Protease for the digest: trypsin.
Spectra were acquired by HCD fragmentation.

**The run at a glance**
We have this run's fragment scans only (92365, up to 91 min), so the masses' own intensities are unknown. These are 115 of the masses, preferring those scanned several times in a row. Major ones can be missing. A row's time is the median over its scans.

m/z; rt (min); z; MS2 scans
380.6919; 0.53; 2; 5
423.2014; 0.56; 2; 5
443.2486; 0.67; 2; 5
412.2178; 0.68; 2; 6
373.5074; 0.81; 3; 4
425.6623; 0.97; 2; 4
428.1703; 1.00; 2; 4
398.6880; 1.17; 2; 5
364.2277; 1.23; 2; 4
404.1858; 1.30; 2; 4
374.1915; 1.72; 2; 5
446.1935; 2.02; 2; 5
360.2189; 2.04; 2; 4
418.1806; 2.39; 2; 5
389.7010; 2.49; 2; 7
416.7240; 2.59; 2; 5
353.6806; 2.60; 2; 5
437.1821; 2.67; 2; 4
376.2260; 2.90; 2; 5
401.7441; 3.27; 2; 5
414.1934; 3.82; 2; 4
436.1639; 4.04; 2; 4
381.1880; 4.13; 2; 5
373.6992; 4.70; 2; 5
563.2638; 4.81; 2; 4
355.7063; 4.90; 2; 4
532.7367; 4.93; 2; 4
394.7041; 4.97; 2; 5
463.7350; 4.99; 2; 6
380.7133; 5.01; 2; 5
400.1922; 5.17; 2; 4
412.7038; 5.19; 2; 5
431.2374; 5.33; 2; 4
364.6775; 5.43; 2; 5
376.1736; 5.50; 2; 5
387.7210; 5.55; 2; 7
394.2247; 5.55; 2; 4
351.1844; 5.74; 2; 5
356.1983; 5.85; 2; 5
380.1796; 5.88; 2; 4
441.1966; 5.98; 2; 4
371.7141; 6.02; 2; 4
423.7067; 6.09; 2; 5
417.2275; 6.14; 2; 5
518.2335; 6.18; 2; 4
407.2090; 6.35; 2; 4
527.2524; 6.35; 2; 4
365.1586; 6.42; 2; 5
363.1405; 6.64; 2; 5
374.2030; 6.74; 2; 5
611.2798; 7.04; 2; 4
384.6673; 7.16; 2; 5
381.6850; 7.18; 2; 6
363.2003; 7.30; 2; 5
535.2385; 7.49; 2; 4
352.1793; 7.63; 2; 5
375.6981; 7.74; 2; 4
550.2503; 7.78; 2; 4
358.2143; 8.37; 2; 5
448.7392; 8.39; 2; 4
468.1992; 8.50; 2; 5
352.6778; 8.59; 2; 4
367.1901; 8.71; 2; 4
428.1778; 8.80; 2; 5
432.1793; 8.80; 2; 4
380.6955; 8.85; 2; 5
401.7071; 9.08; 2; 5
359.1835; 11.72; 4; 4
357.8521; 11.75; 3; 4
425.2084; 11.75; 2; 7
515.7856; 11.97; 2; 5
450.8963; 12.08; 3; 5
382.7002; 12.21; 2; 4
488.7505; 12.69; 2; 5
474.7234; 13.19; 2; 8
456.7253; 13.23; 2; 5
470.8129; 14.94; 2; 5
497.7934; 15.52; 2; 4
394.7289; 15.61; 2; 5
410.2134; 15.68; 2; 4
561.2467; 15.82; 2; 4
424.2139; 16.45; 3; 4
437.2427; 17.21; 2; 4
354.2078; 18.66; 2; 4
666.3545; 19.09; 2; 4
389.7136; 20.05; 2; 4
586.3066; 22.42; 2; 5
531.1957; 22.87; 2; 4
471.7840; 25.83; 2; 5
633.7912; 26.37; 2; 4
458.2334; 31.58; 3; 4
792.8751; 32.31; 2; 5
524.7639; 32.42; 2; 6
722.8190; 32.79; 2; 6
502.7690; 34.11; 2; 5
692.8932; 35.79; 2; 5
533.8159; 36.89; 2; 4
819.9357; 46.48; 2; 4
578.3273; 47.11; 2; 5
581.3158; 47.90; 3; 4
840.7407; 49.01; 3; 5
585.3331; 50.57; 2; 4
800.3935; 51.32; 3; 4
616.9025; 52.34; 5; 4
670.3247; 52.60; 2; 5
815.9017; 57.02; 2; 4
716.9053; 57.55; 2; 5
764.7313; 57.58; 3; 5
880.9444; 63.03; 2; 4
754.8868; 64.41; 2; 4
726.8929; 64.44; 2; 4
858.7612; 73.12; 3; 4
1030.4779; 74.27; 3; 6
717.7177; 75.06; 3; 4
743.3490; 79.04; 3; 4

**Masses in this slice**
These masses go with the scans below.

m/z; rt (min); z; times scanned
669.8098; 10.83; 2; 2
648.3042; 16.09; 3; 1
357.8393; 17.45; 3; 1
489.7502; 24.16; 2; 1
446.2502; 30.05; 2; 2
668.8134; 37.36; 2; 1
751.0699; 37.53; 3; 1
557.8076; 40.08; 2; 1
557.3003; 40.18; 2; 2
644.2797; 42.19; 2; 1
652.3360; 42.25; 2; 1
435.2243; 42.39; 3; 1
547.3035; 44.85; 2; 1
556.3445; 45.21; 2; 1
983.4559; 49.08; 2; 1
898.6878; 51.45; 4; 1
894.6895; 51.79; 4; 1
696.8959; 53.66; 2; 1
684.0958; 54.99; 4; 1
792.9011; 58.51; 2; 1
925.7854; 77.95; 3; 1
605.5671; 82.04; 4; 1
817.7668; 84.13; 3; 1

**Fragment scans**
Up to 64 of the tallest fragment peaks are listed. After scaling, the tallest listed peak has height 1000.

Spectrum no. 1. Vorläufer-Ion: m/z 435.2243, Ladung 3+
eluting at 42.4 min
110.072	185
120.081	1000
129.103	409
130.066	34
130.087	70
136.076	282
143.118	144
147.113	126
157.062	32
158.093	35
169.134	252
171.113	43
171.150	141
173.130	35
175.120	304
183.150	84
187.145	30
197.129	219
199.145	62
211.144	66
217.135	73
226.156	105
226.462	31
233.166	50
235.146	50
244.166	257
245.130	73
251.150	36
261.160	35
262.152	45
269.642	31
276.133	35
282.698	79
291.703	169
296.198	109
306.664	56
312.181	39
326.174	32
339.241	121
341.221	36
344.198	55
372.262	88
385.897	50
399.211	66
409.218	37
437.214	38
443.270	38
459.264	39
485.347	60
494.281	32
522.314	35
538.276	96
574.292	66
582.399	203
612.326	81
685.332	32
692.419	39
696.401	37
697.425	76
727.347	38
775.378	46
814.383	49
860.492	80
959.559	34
Peptide: FGAMVIFPEHR
Match confidence: possible, 55%
Also possible: none close
Identified fragments: 110.072 H immonium, 120.081 F immonium, 158.093 y(1)-NH3, 175.120 y(1), 269.642 y(4)(2+), 276.133 b(3), 312.181 y(2), 538.276 y(4), 685.332 y(5)
Probably mixed in: GTLHLIGLLSDGGVHSR [z=4] - 262.152 y(2), 399.211 y(3), 409.218 b(4), 612.326 y(6), 727.347 y(7), 814.383 y(8)

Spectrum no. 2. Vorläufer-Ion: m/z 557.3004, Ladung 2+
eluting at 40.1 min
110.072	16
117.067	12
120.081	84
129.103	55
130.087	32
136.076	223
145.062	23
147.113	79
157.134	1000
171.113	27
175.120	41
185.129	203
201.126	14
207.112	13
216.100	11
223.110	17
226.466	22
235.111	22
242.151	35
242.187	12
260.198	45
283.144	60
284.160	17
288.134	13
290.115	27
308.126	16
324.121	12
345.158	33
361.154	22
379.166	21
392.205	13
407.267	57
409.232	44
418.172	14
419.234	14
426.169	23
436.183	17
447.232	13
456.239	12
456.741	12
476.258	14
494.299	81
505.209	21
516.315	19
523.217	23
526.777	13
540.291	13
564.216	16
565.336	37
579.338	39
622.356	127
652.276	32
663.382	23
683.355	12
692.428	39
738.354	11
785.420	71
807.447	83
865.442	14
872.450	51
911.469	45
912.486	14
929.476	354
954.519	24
Peptide: AIGSYGASFLK
Match confidence: likely, 70%
Also possible: AIGSYGASFIK [unlikely, 30%]
Mass alone cannot separate the I and L versions.
Identified fragments, assuming the first: 117.067 int GS-CO, 120.081 F immonium, 129.103 y(1)-H2O, 130.087 y(1)-NH3, 136.076 Y immonium, 145.062 int GS, 147.113 y(1), 157.134 a(2), 171.113 int IG, 185.129 b(2), 207.112 int SF-CO, 216.100 int GAS, 235.111 int SF, 242.151 b(3), 242.187 y(2)-H2O, 260.198 y(2), 290.115 int GSY-H2O, 308.126 int GSY, 379.166 int SYGA, 407.267 y(3), 419.234 int ASFL, 456.239 y(9)-H2O(2+), 456.741 y(9)-H2O(2+) iso1, 494.299 y(4), 565.336 y(5), 622.356 y(6), 785.420 y(7), 872.450 y(8), 911.469 y(9)-H2O, 929.476 y(9)

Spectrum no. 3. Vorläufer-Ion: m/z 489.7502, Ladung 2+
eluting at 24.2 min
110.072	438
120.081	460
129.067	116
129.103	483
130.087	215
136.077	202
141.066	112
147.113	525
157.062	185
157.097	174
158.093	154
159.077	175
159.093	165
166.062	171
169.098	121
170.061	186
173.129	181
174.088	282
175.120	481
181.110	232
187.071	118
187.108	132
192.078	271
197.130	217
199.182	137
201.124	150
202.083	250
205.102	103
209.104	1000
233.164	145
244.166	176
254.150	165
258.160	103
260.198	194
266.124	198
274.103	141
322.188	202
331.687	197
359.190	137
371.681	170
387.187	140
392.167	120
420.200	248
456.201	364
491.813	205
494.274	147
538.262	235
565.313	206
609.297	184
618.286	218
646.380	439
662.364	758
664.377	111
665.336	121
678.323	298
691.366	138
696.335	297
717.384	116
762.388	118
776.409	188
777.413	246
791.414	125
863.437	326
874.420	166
Peptide: NSMGSEILK
Match confidence: probable, 90%
Also possible: none close
Identified fragments: 129.103 y(1)-H2O, 130.087 y(1)-NH3, 147.113 y(1), 174.088 a(2), 202.083 b(2), 260.198 y(2), 646.380 y(6)
Probably mixed in: ISNPAAFTR [z=2] - 175.120 y(1), 201.124 b(2), 494.274 y(4), 565.313 y(5), 662.364 y(6), 776.409 y(7), 863.437 y(8)

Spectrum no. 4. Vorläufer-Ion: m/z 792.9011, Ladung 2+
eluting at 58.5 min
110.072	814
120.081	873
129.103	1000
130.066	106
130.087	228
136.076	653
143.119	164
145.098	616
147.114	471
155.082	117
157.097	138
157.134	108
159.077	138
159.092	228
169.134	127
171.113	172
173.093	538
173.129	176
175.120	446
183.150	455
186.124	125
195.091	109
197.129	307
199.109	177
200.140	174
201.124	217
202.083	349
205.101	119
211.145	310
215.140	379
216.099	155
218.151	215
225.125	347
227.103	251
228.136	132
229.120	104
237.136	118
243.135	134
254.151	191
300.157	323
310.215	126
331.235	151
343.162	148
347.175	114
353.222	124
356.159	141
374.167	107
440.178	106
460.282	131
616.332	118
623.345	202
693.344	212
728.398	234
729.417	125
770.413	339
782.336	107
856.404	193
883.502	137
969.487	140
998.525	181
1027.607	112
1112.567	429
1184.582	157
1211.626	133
Peptide: TASNVNDIFYEIAK
Match confidence: confident, 99%
Also possible: none close
Identified fragments: 120.081 F immonium, 129.103 y(1)-H2O, 130.087 y(1)-NH3, 136.076 Y immonium, 145.098 a(2), 147.114 y(1), 155.082 b(2)-H2O, 173.093 b(2), 200.140 y(2)-H2O, 201.124 y(2)-NH3, 218.151 y(2), 331.235 y(3), 343.162 int NDI, 356.159 b(4)-H2O, 374.167 b(4), 460.282 y(4), 623.345 y(5), 770.413 y(6), 883.502 y(7), 998.525 y(8), 1112.567 y(9), 1211.626 y(10)

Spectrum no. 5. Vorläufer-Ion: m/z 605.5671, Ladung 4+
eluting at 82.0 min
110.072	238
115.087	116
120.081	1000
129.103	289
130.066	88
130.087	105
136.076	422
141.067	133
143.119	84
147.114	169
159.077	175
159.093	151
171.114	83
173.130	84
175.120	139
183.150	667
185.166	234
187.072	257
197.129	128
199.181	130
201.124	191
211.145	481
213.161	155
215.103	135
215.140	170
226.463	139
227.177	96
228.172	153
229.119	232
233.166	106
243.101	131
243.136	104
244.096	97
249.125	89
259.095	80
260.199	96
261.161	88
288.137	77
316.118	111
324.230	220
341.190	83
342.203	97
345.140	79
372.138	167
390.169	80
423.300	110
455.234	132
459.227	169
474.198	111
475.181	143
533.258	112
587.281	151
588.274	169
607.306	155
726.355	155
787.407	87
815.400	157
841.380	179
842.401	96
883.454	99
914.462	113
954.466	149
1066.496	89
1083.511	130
Peptide: GEELFT(-18.01)GVVPILVELDGDVNGHK
Match confidence: likely, 75%
Also possible: none close
Identified fragments: 110.072 H immonium, 120.081 F immonium, 129.103 y(1)-H2O, 130.087 y(1)-NH3, 147.114 y(1), 159.077 a(2), 187.072 b(2), 288.137 int FT(-18.01)G, 316.118 b(3), 324.230 int PIL, 341.190 y(3), 342.203 int LVE, 423.300 int VPIL, 455.234 y(4), 533.258 y(10)-H2O(2+), 726.355 y(7), 815.400 b(8), 841.380 y(8), 914.462 b(9), 954.466 y(9), 1066.496 y(10)-NH3, 1083.511 y(10)

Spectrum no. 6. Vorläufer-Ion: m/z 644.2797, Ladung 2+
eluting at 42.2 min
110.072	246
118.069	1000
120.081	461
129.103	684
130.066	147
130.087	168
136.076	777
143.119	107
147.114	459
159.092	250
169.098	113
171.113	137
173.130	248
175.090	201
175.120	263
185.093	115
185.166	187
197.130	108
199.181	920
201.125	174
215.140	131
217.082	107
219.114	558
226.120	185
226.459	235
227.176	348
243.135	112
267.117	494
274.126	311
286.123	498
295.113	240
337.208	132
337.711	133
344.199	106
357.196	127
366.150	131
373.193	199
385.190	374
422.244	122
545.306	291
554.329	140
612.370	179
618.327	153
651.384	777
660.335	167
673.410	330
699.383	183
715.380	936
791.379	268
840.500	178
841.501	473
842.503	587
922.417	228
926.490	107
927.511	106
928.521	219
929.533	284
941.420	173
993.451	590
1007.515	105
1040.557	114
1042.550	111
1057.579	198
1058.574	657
Peptide: YMAMMDLQER
Match confidence: confident, 99%
Also possible: none close
Identified fragments: 136.076 Y immonium, 175.120 y(1), 267.117 a(2), 295.113 b(2), 366.150 b(3), 545.306 y(4), 660.335 y(5), 791.379 y(6), 922.417 y(7), 993.451 y(8)

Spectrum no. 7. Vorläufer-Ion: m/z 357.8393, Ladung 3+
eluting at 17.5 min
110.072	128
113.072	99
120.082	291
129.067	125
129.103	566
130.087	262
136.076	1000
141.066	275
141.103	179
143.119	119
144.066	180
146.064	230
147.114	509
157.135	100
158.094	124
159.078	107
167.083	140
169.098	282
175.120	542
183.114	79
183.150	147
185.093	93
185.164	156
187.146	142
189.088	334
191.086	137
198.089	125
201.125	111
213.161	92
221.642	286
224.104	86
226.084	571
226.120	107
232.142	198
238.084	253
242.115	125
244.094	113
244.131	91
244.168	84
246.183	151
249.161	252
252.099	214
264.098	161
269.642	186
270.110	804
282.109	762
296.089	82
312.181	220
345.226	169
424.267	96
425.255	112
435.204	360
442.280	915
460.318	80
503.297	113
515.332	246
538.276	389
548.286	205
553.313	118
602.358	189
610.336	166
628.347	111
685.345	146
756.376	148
Peptide: MSPAFPEHR
Match confidence: confident, 98%
Also possible: none close
Identified fragments: 110.072 H immonium, 120.082 F immonium, 158.094 y(1)-NH3, 175.120 y(1), 191.086 a(2), 269.642 y(4)(2+), 312.181 y(2), 538.276 y(4), 685.345 y(5), 756.376 y(6)

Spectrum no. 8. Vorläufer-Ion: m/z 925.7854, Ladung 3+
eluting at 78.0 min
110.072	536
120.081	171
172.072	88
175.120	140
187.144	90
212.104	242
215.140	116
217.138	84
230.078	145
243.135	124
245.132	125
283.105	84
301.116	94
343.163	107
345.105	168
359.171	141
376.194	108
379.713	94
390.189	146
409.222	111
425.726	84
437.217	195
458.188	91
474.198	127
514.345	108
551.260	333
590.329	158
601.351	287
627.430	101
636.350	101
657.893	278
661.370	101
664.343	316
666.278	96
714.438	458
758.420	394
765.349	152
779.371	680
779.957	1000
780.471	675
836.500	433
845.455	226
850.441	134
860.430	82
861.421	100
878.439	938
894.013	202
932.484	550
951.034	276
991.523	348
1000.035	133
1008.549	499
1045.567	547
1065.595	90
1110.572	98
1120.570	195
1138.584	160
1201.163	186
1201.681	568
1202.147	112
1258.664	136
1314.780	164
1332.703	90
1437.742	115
Peptide: no confident match

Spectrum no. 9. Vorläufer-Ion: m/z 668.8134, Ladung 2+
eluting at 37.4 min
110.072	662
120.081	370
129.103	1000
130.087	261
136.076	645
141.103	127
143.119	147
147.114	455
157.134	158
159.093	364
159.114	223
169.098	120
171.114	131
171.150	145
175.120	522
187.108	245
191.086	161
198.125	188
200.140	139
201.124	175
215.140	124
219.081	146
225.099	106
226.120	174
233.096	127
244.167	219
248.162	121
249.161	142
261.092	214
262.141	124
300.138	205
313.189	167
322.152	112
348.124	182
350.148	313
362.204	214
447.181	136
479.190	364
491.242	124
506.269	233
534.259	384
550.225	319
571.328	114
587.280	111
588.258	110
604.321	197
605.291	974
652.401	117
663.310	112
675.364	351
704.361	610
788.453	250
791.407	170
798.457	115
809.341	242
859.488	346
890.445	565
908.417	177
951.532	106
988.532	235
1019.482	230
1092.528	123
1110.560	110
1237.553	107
Peptide: VSMEWVAGDNTK
Match confidence: confident, 99%
Also possible: none close
Identified fragments: 129.103 y(1)-H2O, 130.087 y(1)-NH3, 147.114 y(1), 159.093 W immonium, 159.114 a(2), 169.098 b(2)-H2O, 187.108 b(2), 248.162 y(2), 300.138 b(3)-H2O, 348.124 int SME, 362.204 y(3), 534.259 y(5), 587.280 y(6)-H2O, 605.291 y(6), 704.361 y(7), 890.445 y(8), 1019.482 y(9), 1237.553 y(11)

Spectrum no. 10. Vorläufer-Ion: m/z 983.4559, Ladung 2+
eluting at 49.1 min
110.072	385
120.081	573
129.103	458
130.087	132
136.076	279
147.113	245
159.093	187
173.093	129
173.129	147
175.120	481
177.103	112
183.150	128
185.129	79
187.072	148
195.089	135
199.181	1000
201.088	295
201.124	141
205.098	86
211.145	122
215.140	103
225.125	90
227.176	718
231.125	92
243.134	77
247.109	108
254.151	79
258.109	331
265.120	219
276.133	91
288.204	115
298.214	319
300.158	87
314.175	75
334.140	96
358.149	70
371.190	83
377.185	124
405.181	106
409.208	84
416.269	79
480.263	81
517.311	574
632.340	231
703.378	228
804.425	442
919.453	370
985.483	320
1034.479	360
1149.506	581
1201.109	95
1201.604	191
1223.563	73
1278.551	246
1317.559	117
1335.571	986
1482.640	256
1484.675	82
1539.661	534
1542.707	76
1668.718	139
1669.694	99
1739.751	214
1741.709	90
Peptide: LIAEGFGEDDDTADTQLR
Match confidence: confident, 99%
Also possible: none close
Identified fragments: 120.081 F immonium, 173.093 int TA, 175.120 y(1), 177.103 int GF-CO, 185.129 int IA, 187.072 int EG, 199.181 a(2), 201.088 int AE, 205.098 int GF, 227.176 b(2), 258.109 int AEG, 288.204 y(2), 298.214 b(3), 314.175 int IAE, 334.140 int EGF, 405.181 int AEGF, 517.311 y(4), 632.340 y(5), 703.378 y(6), 804.425 y(7), 919.453 y(8), 1034.479 y(9), 1149.506 y(10), 1278.551 y(11), 1317.559 y(12)-H2O, 1335.571 y(12), 1482.640 y(13), 1539.661 y(14), 1668.718 y(15), 1739.751 y(16)

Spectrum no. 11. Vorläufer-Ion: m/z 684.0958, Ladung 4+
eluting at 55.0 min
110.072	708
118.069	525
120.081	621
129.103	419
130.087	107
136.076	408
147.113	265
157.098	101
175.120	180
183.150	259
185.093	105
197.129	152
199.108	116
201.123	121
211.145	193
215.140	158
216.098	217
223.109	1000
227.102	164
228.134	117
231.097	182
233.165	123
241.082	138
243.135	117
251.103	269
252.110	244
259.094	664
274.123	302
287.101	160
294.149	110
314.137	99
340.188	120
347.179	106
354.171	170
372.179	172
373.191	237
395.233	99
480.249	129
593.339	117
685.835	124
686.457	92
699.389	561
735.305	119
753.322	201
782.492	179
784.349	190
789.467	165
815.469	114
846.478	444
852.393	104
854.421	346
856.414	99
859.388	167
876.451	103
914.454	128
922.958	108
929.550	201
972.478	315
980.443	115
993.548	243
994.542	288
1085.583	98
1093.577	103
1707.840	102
Peptide: SYSPELIVHPILEESYSIRDEEK
Match confidence: probable, 90%
Also possible: none close
Identified fragments: 110.072 H immonium, 129.103 y(1)-H2O, 130.087 y(1)-NH3, 136.076 Y immonium, 147.113 y(1), 223.109 a(2), 251.103 b(2), 314.137 int SPE, 340.188 int PEL, 347.179 y(8)(3+), 372.179 int LEE, 854.421 y(14)(2+), 876.451 y(7), 914.454 y(15)-NH3(2+), 922.958 y(15)(2+), 972.478 y(16)(2+), 1085.583 y(18)(2+), 1707.840 y(14)

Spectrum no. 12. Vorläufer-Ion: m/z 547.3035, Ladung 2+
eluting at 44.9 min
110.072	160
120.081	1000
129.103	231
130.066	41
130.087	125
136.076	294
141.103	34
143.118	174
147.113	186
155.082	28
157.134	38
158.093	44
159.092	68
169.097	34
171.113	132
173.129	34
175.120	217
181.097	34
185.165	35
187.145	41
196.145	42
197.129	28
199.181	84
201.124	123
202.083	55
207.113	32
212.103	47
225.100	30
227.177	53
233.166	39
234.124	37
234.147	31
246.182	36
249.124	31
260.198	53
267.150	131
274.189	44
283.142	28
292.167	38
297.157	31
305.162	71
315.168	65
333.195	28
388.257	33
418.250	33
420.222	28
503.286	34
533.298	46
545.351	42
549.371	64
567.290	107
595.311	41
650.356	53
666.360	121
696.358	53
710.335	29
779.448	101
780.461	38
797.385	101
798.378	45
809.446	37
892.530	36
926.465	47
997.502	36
Peptide: NSLLVFSTGR
Match confidence: confident, 99%
Also possible: none close
Identified fragments: 120.081 F immonium, 158.093 y(1)-NH3, 175.120 y(1), 202.083 b(2), 297.157 b(3)-H2O, 315.168 b(3), 420.222 y(4), 567.290 y(5), 666.360 y(6), 779.448 y(7), 892.530 y(8)

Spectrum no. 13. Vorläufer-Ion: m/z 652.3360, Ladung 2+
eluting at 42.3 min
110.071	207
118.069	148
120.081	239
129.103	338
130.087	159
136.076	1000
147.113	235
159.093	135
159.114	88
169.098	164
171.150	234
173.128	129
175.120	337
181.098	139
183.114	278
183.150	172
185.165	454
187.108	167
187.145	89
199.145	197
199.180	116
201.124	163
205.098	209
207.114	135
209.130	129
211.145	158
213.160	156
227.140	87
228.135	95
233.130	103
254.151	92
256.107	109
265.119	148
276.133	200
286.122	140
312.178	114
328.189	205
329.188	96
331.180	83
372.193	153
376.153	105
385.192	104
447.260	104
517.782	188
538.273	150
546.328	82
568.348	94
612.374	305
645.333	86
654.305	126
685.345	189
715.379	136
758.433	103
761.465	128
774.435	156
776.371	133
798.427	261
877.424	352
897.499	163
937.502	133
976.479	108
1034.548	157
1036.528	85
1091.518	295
Peptide: FGAMVIFPEHR
Match confidence: confident, 99%
Also possible: none close
Identified fragments: 110.071 H immonium, 120.081 F immonium, 175.120 y(1), 205.098 b(2), 276.133 b(3), 312.178 y(2), 538.273 y(4), 685.345 y(5), 798.427 y(6), 897.499 y(7)

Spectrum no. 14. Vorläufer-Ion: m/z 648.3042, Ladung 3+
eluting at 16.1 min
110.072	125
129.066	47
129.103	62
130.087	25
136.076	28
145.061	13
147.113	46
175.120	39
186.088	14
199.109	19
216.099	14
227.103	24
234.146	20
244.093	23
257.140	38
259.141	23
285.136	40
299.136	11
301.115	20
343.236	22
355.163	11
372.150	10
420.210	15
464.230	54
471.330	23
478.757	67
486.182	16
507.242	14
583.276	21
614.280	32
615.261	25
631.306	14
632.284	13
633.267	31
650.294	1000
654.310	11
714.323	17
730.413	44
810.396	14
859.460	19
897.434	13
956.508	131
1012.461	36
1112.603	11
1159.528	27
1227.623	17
Peptide: GAGDASGAEN(+0.98)GVPESGDKPVK
Match confidence: confident, 98%
Also possible: none close
Identified fragments: 129.066 b(2), 129.103 y(1)-H2O, 130.087 y(1)-NH3, 147.113 y(1), 186.088 b(3), 216.099 int ASG, 244.093 int AGD, 301.115 b(4), 343.236 y(3), 372.150 b(5), 471.330 y(4), 478.757 y(9)(2+), 486.182 int PESGD, 614.280 int PESGDK, 730.413 y(7), 859.460 y(8), 956.508 y(9), 1112.603 y(11), 1227.623 y(12)

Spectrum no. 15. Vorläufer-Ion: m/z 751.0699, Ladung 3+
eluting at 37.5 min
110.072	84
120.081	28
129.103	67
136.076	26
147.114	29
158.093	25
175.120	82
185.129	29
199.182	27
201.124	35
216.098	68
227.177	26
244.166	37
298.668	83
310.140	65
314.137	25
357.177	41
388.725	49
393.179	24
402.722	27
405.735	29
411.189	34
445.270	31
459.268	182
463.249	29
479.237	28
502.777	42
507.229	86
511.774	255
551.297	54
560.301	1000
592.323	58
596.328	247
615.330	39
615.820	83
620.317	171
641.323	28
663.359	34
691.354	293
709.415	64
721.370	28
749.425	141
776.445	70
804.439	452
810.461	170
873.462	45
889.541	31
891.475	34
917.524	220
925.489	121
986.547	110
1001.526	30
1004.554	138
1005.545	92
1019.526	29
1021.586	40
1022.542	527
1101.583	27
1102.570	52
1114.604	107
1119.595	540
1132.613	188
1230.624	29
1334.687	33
Peptide: GGGPTHLAILSQPPDTIHGNLR
Match confidence: confident, 99%
Also possible: none close
Identified fragments: 110.072 H immonium, 158.093 y(1)-NH3, 175.120 y(1), 185.129 int LA, 199.182 int IL-CO, 201.124 int LS, 216.098 int SQ, 227.177 int IL, 298.668 y(5)(2+), 310.140 int PPD, 314.137 int PDT, 402.722 b(9)(2+), 405.735 y(7)(2+), 411.189 int PPDT, 459.268 y(4), 463.249 y(8)(2+), 479.237 a(6), 502.777 b(11)(2+), 507.229 b(6), 511.774 y(9)(2+), 551.297 y(10)-H2O(2+), 560.301 y(10)(2+), 592.323 a(7), 596.328 y(5), 615.820 y(11)-NH3(2+), 620.317 b(7), 663.359 a(8), 691.354 b(8), 709.415 y(6), 776.445 a(9), 804.439 b(9), 810.461 y(7), 917.524 b(10), 925.489 y(8), 986.547 b(11)-H2O, 1004.554 b(11), 1022.542 y(9), 1101.583 y(10)-H2O, 1102.570 y(10)-NH3, 1114.604 b(12)-H2O, 1119.595 y(10), 1132.613 b(12), 1230.624 y(11)-NH3, 1334.687 y(12)

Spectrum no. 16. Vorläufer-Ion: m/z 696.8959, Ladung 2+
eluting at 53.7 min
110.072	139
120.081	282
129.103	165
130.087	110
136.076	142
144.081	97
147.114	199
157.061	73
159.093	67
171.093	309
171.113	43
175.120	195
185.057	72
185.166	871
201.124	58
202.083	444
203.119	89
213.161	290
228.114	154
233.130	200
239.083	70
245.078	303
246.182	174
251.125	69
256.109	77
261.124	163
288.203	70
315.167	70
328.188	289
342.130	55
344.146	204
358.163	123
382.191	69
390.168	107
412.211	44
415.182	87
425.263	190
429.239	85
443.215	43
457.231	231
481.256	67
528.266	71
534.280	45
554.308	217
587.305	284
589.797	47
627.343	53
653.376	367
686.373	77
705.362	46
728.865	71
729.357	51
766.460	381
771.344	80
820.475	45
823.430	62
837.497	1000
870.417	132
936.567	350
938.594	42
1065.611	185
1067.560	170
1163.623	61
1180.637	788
Peptide: VIDEVALVEHLR
Match confidence: confident, 99%
Also possible: none close
Identified fragments: 110.072 H immonium, 171.113 int VA, 175.120 y(1), 185.166 a(2), 213.161 b(2), 245.078 int DE, 288.203 y(2), 328.188 b(3), 344.146 int DEV, 358.163 int IDE, 415.182 int DEVA, 425.263 y(3), 429.239 a(4), 457.231 b(4), 554.308 y(4), 627.343 b(6), 653.376 y(5), 766.460 y(6), 820.475 y(7)-NH3, 837.497 y(7), 936.567 y(8), 1065.611 y(9), 1180.637 y(10)

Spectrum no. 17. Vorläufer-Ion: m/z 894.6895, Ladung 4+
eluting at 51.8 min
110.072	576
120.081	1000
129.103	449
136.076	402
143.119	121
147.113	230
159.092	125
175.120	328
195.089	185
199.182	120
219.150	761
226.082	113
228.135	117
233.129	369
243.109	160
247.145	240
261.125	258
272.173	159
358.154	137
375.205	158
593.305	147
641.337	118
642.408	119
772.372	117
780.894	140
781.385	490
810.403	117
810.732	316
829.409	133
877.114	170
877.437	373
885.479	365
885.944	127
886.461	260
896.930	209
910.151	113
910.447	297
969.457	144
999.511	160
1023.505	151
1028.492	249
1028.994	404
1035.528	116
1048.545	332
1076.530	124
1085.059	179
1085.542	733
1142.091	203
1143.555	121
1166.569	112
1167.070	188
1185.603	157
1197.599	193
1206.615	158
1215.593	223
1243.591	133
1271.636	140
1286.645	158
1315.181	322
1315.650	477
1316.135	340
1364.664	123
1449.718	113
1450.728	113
Peptide: FVQNNSSAVSMQIGDHVQLAYTHYNESAVLPR
Match confidence: confident, 99%
Also possible: none close
Identified fragments: 110.072 H immonium, 120.081 F immonium, 136.076 Y immonium, 175.120 y(1), 219.150 a(2), 228.135 int VQ, 243.109 int QN, 247.145 b(2), 272.173 y(2), 375.205 b(3), 593.305 y(10)(2+), 877.114 y(23)(3+), 885.479 y(8), 999.511 y(17)(2+), 1028.492 b(19)(2+), 1028.994 b(19)(2+) iso1, 1048.545 y(9), 1076.530 y(19)-H2O(2+), 1085.542 y(19)(2+), 1142.091 y(20)(2+), 1143.555 y(31)(3+), 1185.603 y(10), 1197.599 y(21)-NH3(2+), 1271.636 y(22)(2+), 1286.645 y(11), 1364.664 y(24)(2+), 1449.718 y(12), 1450.728 y(12) iso1

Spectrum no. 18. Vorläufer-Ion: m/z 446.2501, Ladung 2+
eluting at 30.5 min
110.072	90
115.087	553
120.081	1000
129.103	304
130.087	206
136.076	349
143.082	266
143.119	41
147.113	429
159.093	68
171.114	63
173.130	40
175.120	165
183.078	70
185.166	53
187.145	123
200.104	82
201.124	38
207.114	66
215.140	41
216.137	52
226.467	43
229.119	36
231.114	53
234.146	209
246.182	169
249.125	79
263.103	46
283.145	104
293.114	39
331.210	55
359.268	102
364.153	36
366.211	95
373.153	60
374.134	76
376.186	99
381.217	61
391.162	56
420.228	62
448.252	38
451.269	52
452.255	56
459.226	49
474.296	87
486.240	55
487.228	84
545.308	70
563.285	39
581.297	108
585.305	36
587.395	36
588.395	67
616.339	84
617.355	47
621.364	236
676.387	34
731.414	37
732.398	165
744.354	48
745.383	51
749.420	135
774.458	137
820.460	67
Peptide: AAQFDLVK
Match confidence: confident, 99%
Also possible: none close
Identified fragments: 115.087 a(2), 120.081 F immonium, 129.103 y(1)-H2O, 130.087 y(1)-NH3, 143.082 b(2), 147.113 y(1), 200.104 int AQ, 201.124 int DL-CO, 229.119 int DL, 246.182 y(2), 263.103 int FD, 359.268 y(3), 366.211 y(6)-H2O(2+), 376.186 int FDL, 391.162 int QFD, 474.296 y(4), 621.364 y(5), 731.414 y(6)-H2O, 732.398 y(6)-NH3, 749.420 y(6), 820.460 y(7)

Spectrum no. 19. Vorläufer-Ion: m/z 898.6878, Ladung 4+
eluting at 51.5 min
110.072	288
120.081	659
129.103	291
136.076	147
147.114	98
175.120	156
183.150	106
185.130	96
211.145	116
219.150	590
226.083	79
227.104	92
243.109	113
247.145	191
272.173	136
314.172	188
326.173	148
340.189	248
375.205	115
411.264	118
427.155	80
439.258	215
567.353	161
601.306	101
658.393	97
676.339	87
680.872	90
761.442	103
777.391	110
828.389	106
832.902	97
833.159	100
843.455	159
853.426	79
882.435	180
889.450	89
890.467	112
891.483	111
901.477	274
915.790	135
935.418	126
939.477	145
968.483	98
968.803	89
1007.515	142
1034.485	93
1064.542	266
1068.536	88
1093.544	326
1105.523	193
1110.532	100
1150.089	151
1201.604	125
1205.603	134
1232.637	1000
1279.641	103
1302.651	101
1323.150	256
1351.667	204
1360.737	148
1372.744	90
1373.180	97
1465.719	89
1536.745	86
Relative to scan 17, the neutral mass is about 15.99 Da heavier. Shared peaks include that scan's b(2), b(3) and y(1). Shifted by that mass, divided by the ion's charge: scan 17's y(8) to 901.477, y(9) to 1064.542, y(10) to 1201.604, y(10)(2+) to 601.306, y(11) to 1302.651.
Peptide: FVQNNSSAVSMQIGDHVQLAYTHYNESAVLP(+15.99)R
Match confidence: confident, 99%
Also possible: none close
Identified fragments: 110.072 H immonium, 120.081 F immonium, 136.076 y(2)-NH3(2+), 175.120 y(1), 185.130 int LA, 219.150 a(2), 243.109 int QN, 247.145 b(2), 375.205 b(3), 601.306 y(10)(2+), 658.393 y(6), 853.426 y(22)(3+), 882.435 y(23)(3+), 889.450 y(15)(2+), 901.477 y(8), 1007.515 y(17)(2+), 1034.485 b(10), 1064.542 y(9), 1093.544 y(19)(2+), 1150.089 y(20)(2+), 1201.604 y(10), 1205.603 y(21)-NH3(2+), 1279.641 y(22)(2+), 1302.651 y(11), 1323.150 y(23)(2+), 1465.719 y(12), 1536.745 y(13)

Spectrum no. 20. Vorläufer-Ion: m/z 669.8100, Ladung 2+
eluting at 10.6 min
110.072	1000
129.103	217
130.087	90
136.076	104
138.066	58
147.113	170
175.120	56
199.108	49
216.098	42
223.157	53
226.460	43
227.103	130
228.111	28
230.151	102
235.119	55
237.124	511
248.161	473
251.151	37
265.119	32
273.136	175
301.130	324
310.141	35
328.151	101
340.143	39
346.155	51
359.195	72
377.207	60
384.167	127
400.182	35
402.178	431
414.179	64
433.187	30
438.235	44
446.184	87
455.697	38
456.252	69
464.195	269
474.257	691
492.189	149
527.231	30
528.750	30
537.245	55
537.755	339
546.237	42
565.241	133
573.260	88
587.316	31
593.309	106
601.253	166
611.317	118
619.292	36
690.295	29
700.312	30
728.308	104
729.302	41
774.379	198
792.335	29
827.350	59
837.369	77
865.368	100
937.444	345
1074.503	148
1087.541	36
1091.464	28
Peptide: TYHYYHPETK
Match confidence: confident, 99%
Also possible: none close
Identified fragments: 110.072 H immonium, 129.103 y(1)-H2O, 130.087 y(1)-NH3, 136.076 Y immonium, 147.113 y(1), 199.108 int PE-CO, 227.103 int PE, 230.151 y(2)-H2O, 235.119 int HP, 237.124 a(2), 248.161 y(2), 265.119 b(2), 273.136 int YH-CO, 301.130 int YH, 310.141 int PET-H2O, 328.151 int PET, 359.195 y(3)-H2O, 377.207 y(3), 384.167 b(3)-H2O, 402.178 b(3), 433.187 b(6)(2+), 456.252 y(4)-H2O, 464.195 int YHY, 474.257 y(4), 527.231 int YHPE, 528.750 y(8)-H2O(2+), 537.245 a(4), 537.755 y(8)(2+), 546.237 b(8)(2+), 565.241 b(4), 593.309 y(5)-H2O, 601.253 int HYYH, 611.317 y(5), 619.292 y(9)(2+), 700.312 a(5), 728.308 b(5), 774.379 y(6), 837.369 a(6), 865.368 b(6), 937.444 y(7), 1074.503 y(8), 1091.464 b(8)

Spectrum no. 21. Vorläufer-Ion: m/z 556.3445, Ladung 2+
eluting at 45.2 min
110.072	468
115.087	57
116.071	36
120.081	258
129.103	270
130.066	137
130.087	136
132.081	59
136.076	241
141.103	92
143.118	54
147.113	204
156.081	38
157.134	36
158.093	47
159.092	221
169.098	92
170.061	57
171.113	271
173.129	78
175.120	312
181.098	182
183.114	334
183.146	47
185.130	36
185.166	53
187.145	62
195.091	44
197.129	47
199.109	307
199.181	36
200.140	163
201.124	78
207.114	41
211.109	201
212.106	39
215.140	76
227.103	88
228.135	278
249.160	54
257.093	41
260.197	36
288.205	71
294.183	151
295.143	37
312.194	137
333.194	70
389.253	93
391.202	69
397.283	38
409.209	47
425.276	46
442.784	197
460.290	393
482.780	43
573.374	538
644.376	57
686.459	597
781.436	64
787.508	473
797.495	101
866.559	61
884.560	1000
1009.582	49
Peptide: LNPTLIATIR
Match confidence: possible, 50%
Also possible: LNPTLIATLR [possible, 50%]
Mass alone cannot separate the I and L versions.
Identified fragments, assuming the first: 157.134 int IA-CO, 158.093 y(1)-NH3, 171.113 int PT-CO, 175.120 y(1), 181.098 int PT-H2O, 185.130 int IA, 187.145 int TL-CO, 197.129 int TL-H2O, 199.109 int PT, 200.140 a(2), 211.109 b(2)-NH3, 212.106 int NP, 215.140 int TL, 228.135 b(2), 288.205 y(2), 294.183 int PTL-H2O, 312.194 int PTL, 389.253 y(3), 409.209 b(4)-NH3, 425.276 int PTLI, 442.784 y(8)(2+), 460.290 y(4), 573.374 y(5), 686.459 y(6), 787.508 y(7), 884.560 y(8)

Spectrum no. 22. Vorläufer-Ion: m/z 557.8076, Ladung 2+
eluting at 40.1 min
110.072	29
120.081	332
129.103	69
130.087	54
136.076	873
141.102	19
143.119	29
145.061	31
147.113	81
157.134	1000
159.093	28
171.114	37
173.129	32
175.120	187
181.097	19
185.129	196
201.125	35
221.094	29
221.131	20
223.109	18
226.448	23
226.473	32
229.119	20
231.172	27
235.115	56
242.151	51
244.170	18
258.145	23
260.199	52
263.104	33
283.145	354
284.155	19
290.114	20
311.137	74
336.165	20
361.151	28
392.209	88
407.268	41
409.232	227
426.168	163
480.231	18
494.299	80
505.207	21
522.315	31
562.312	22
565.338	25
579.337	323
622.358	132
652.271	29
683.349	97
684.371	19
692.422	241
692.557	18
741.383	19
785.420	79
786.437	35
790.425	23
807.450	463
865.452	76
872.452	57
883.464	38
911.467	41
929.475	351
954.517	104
Peptide: AIGSYGASFLK selected as M+1
Match confidence: possible, 45%
Also possible: AIGSYGASFIK selected as M+1 [possible, 45%]
Mass alone cannot separate the I and L versions.
Identified fragments, assuming the first: 120.081 F immonium, 129.103 y(1)-H2O, 130.087 y(1)-NH3, 136.076 Y immonium, 143.119 int IG-CO, 145.061 int GS, 147.113 y(1), 157.134 a(2), 171.114 int IG, 185.129 b(2), 221.094 int YG, 242.151 b(3), 258.145 int IGS, 260.199 y(2), 407.268 y(3), 494.299 y(4), 565.338 y(5), 622.358 y(6), 785.420 y(7), 872.452 y(8), 911.467 y(9)-H2O, 929.475 y(9)

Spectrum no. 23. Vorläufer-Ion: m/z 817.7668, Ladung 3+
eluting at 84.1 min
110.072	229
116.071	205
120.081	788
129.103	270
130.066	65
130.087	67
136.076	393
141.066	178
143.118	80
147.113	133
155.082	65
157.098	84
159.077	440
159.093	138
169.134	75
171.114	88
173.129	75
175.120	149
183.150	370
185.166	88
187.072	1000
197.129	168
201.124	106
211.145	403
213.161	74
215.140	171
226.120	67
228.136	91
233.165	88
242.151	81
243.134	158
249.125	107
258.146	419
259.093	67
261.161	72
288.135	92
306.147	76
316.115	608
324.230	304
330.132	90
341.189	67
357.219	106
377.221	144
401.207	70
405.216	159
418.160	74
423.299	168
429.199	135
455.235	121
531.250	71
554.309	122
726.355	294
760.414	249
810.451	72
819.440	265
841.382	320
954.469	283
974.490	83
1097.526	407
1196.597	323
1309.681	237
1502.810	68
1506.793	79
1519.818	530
Peptide: GEELFTGVVPILVE(+14.02)LDGDVNGHK
Match confidence: probable, 90%
Also possible: none close
Identified fragments: 110.072 H immonium, 120.081 F immonium, 129.103 y(1)-H2O, 130.087 y(1)-NH3, 147.113 y(1), 157.098 int GV, 159.077 a(2), 169.134 int VP-CO, 183.150 int PI-CO, 185.166 int LV-CO, 187.072 b(2), 197.129 int VP, 211.145 int PI, 213.161 int LV, 215.140 int EL-CO, 233.165 int LF-CO, 243.134 int EL, 249.125 int FT, 258.146 int TGV, 259.093 int EE, 261.161 int LF, 288.135 int FTG-H2O, 306.147 int FTG, 316.115 b(3), 324.230 int PIL, 401.207 a(4), 405.216 int FTGV, 423.299 int VPIL, 429.199 b(4), 455.235 y(4), 554.309 y(5), 726.355 y(7), 760.414 y(14)(2+), 841.382 y(8), 954.469 y(9), 1097.526 y(10), 1196.597 y(11), 1309.681 y(12), 1519.818 y(14)

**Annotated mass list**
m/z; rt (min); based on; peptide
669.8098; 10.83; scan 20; TYHYYHPETK
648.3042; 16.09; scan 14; GAGDASGAEN(+0.98)GVPESGDKPVK
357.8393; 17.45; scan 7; MSPAFPEHR
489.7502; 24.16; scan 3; NSMGSEILK
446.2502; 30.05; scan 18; AAQFDLVK
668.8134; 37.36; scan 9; VSMEWVAGDNTK
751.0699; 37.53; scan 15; GGGPTHLAILSQPPDTIHGNLR
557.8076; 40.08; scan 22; AIGSYGASFLK selected as M+1 (I or L uncertain)
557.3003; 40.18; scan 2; AIGSYGASFLK (I or L uncertain)
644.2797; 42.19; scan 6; YMAMMDLQER
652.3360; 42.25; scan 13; FGAMVIFPEHR
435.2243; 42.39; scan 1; FGAMVIFPEHR (uncertain)
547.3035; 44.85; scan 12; NSLLVFSTGR
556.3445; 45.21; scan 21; LNPTLIATIR (I or L uncertain)
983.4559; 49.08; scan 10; LIAEGFGEDDDTADTQLR
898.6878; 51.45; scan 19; FVQNNSSAVSMQIGDHVQLAYTHYNESAVLP(+15.99)R
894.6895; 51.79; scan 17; FVQNNSSAVSMQIGDHVQLAYTHYNESAVLPR
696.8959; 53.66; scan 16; VIDEVALVEHLR
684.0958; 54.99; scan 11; SYSPELIVHPILEESYSIRDEEK
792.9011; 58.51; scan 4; TASNVNDIFYEIAK
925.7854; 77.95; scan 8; unlabelled
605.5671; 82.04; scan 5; GEELFT(-18.01)GVVPILVELDGDVNGHK (uncertain)
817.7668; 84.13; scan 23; GEELFTGVVPILVE(+14.02)LDGDVNGHK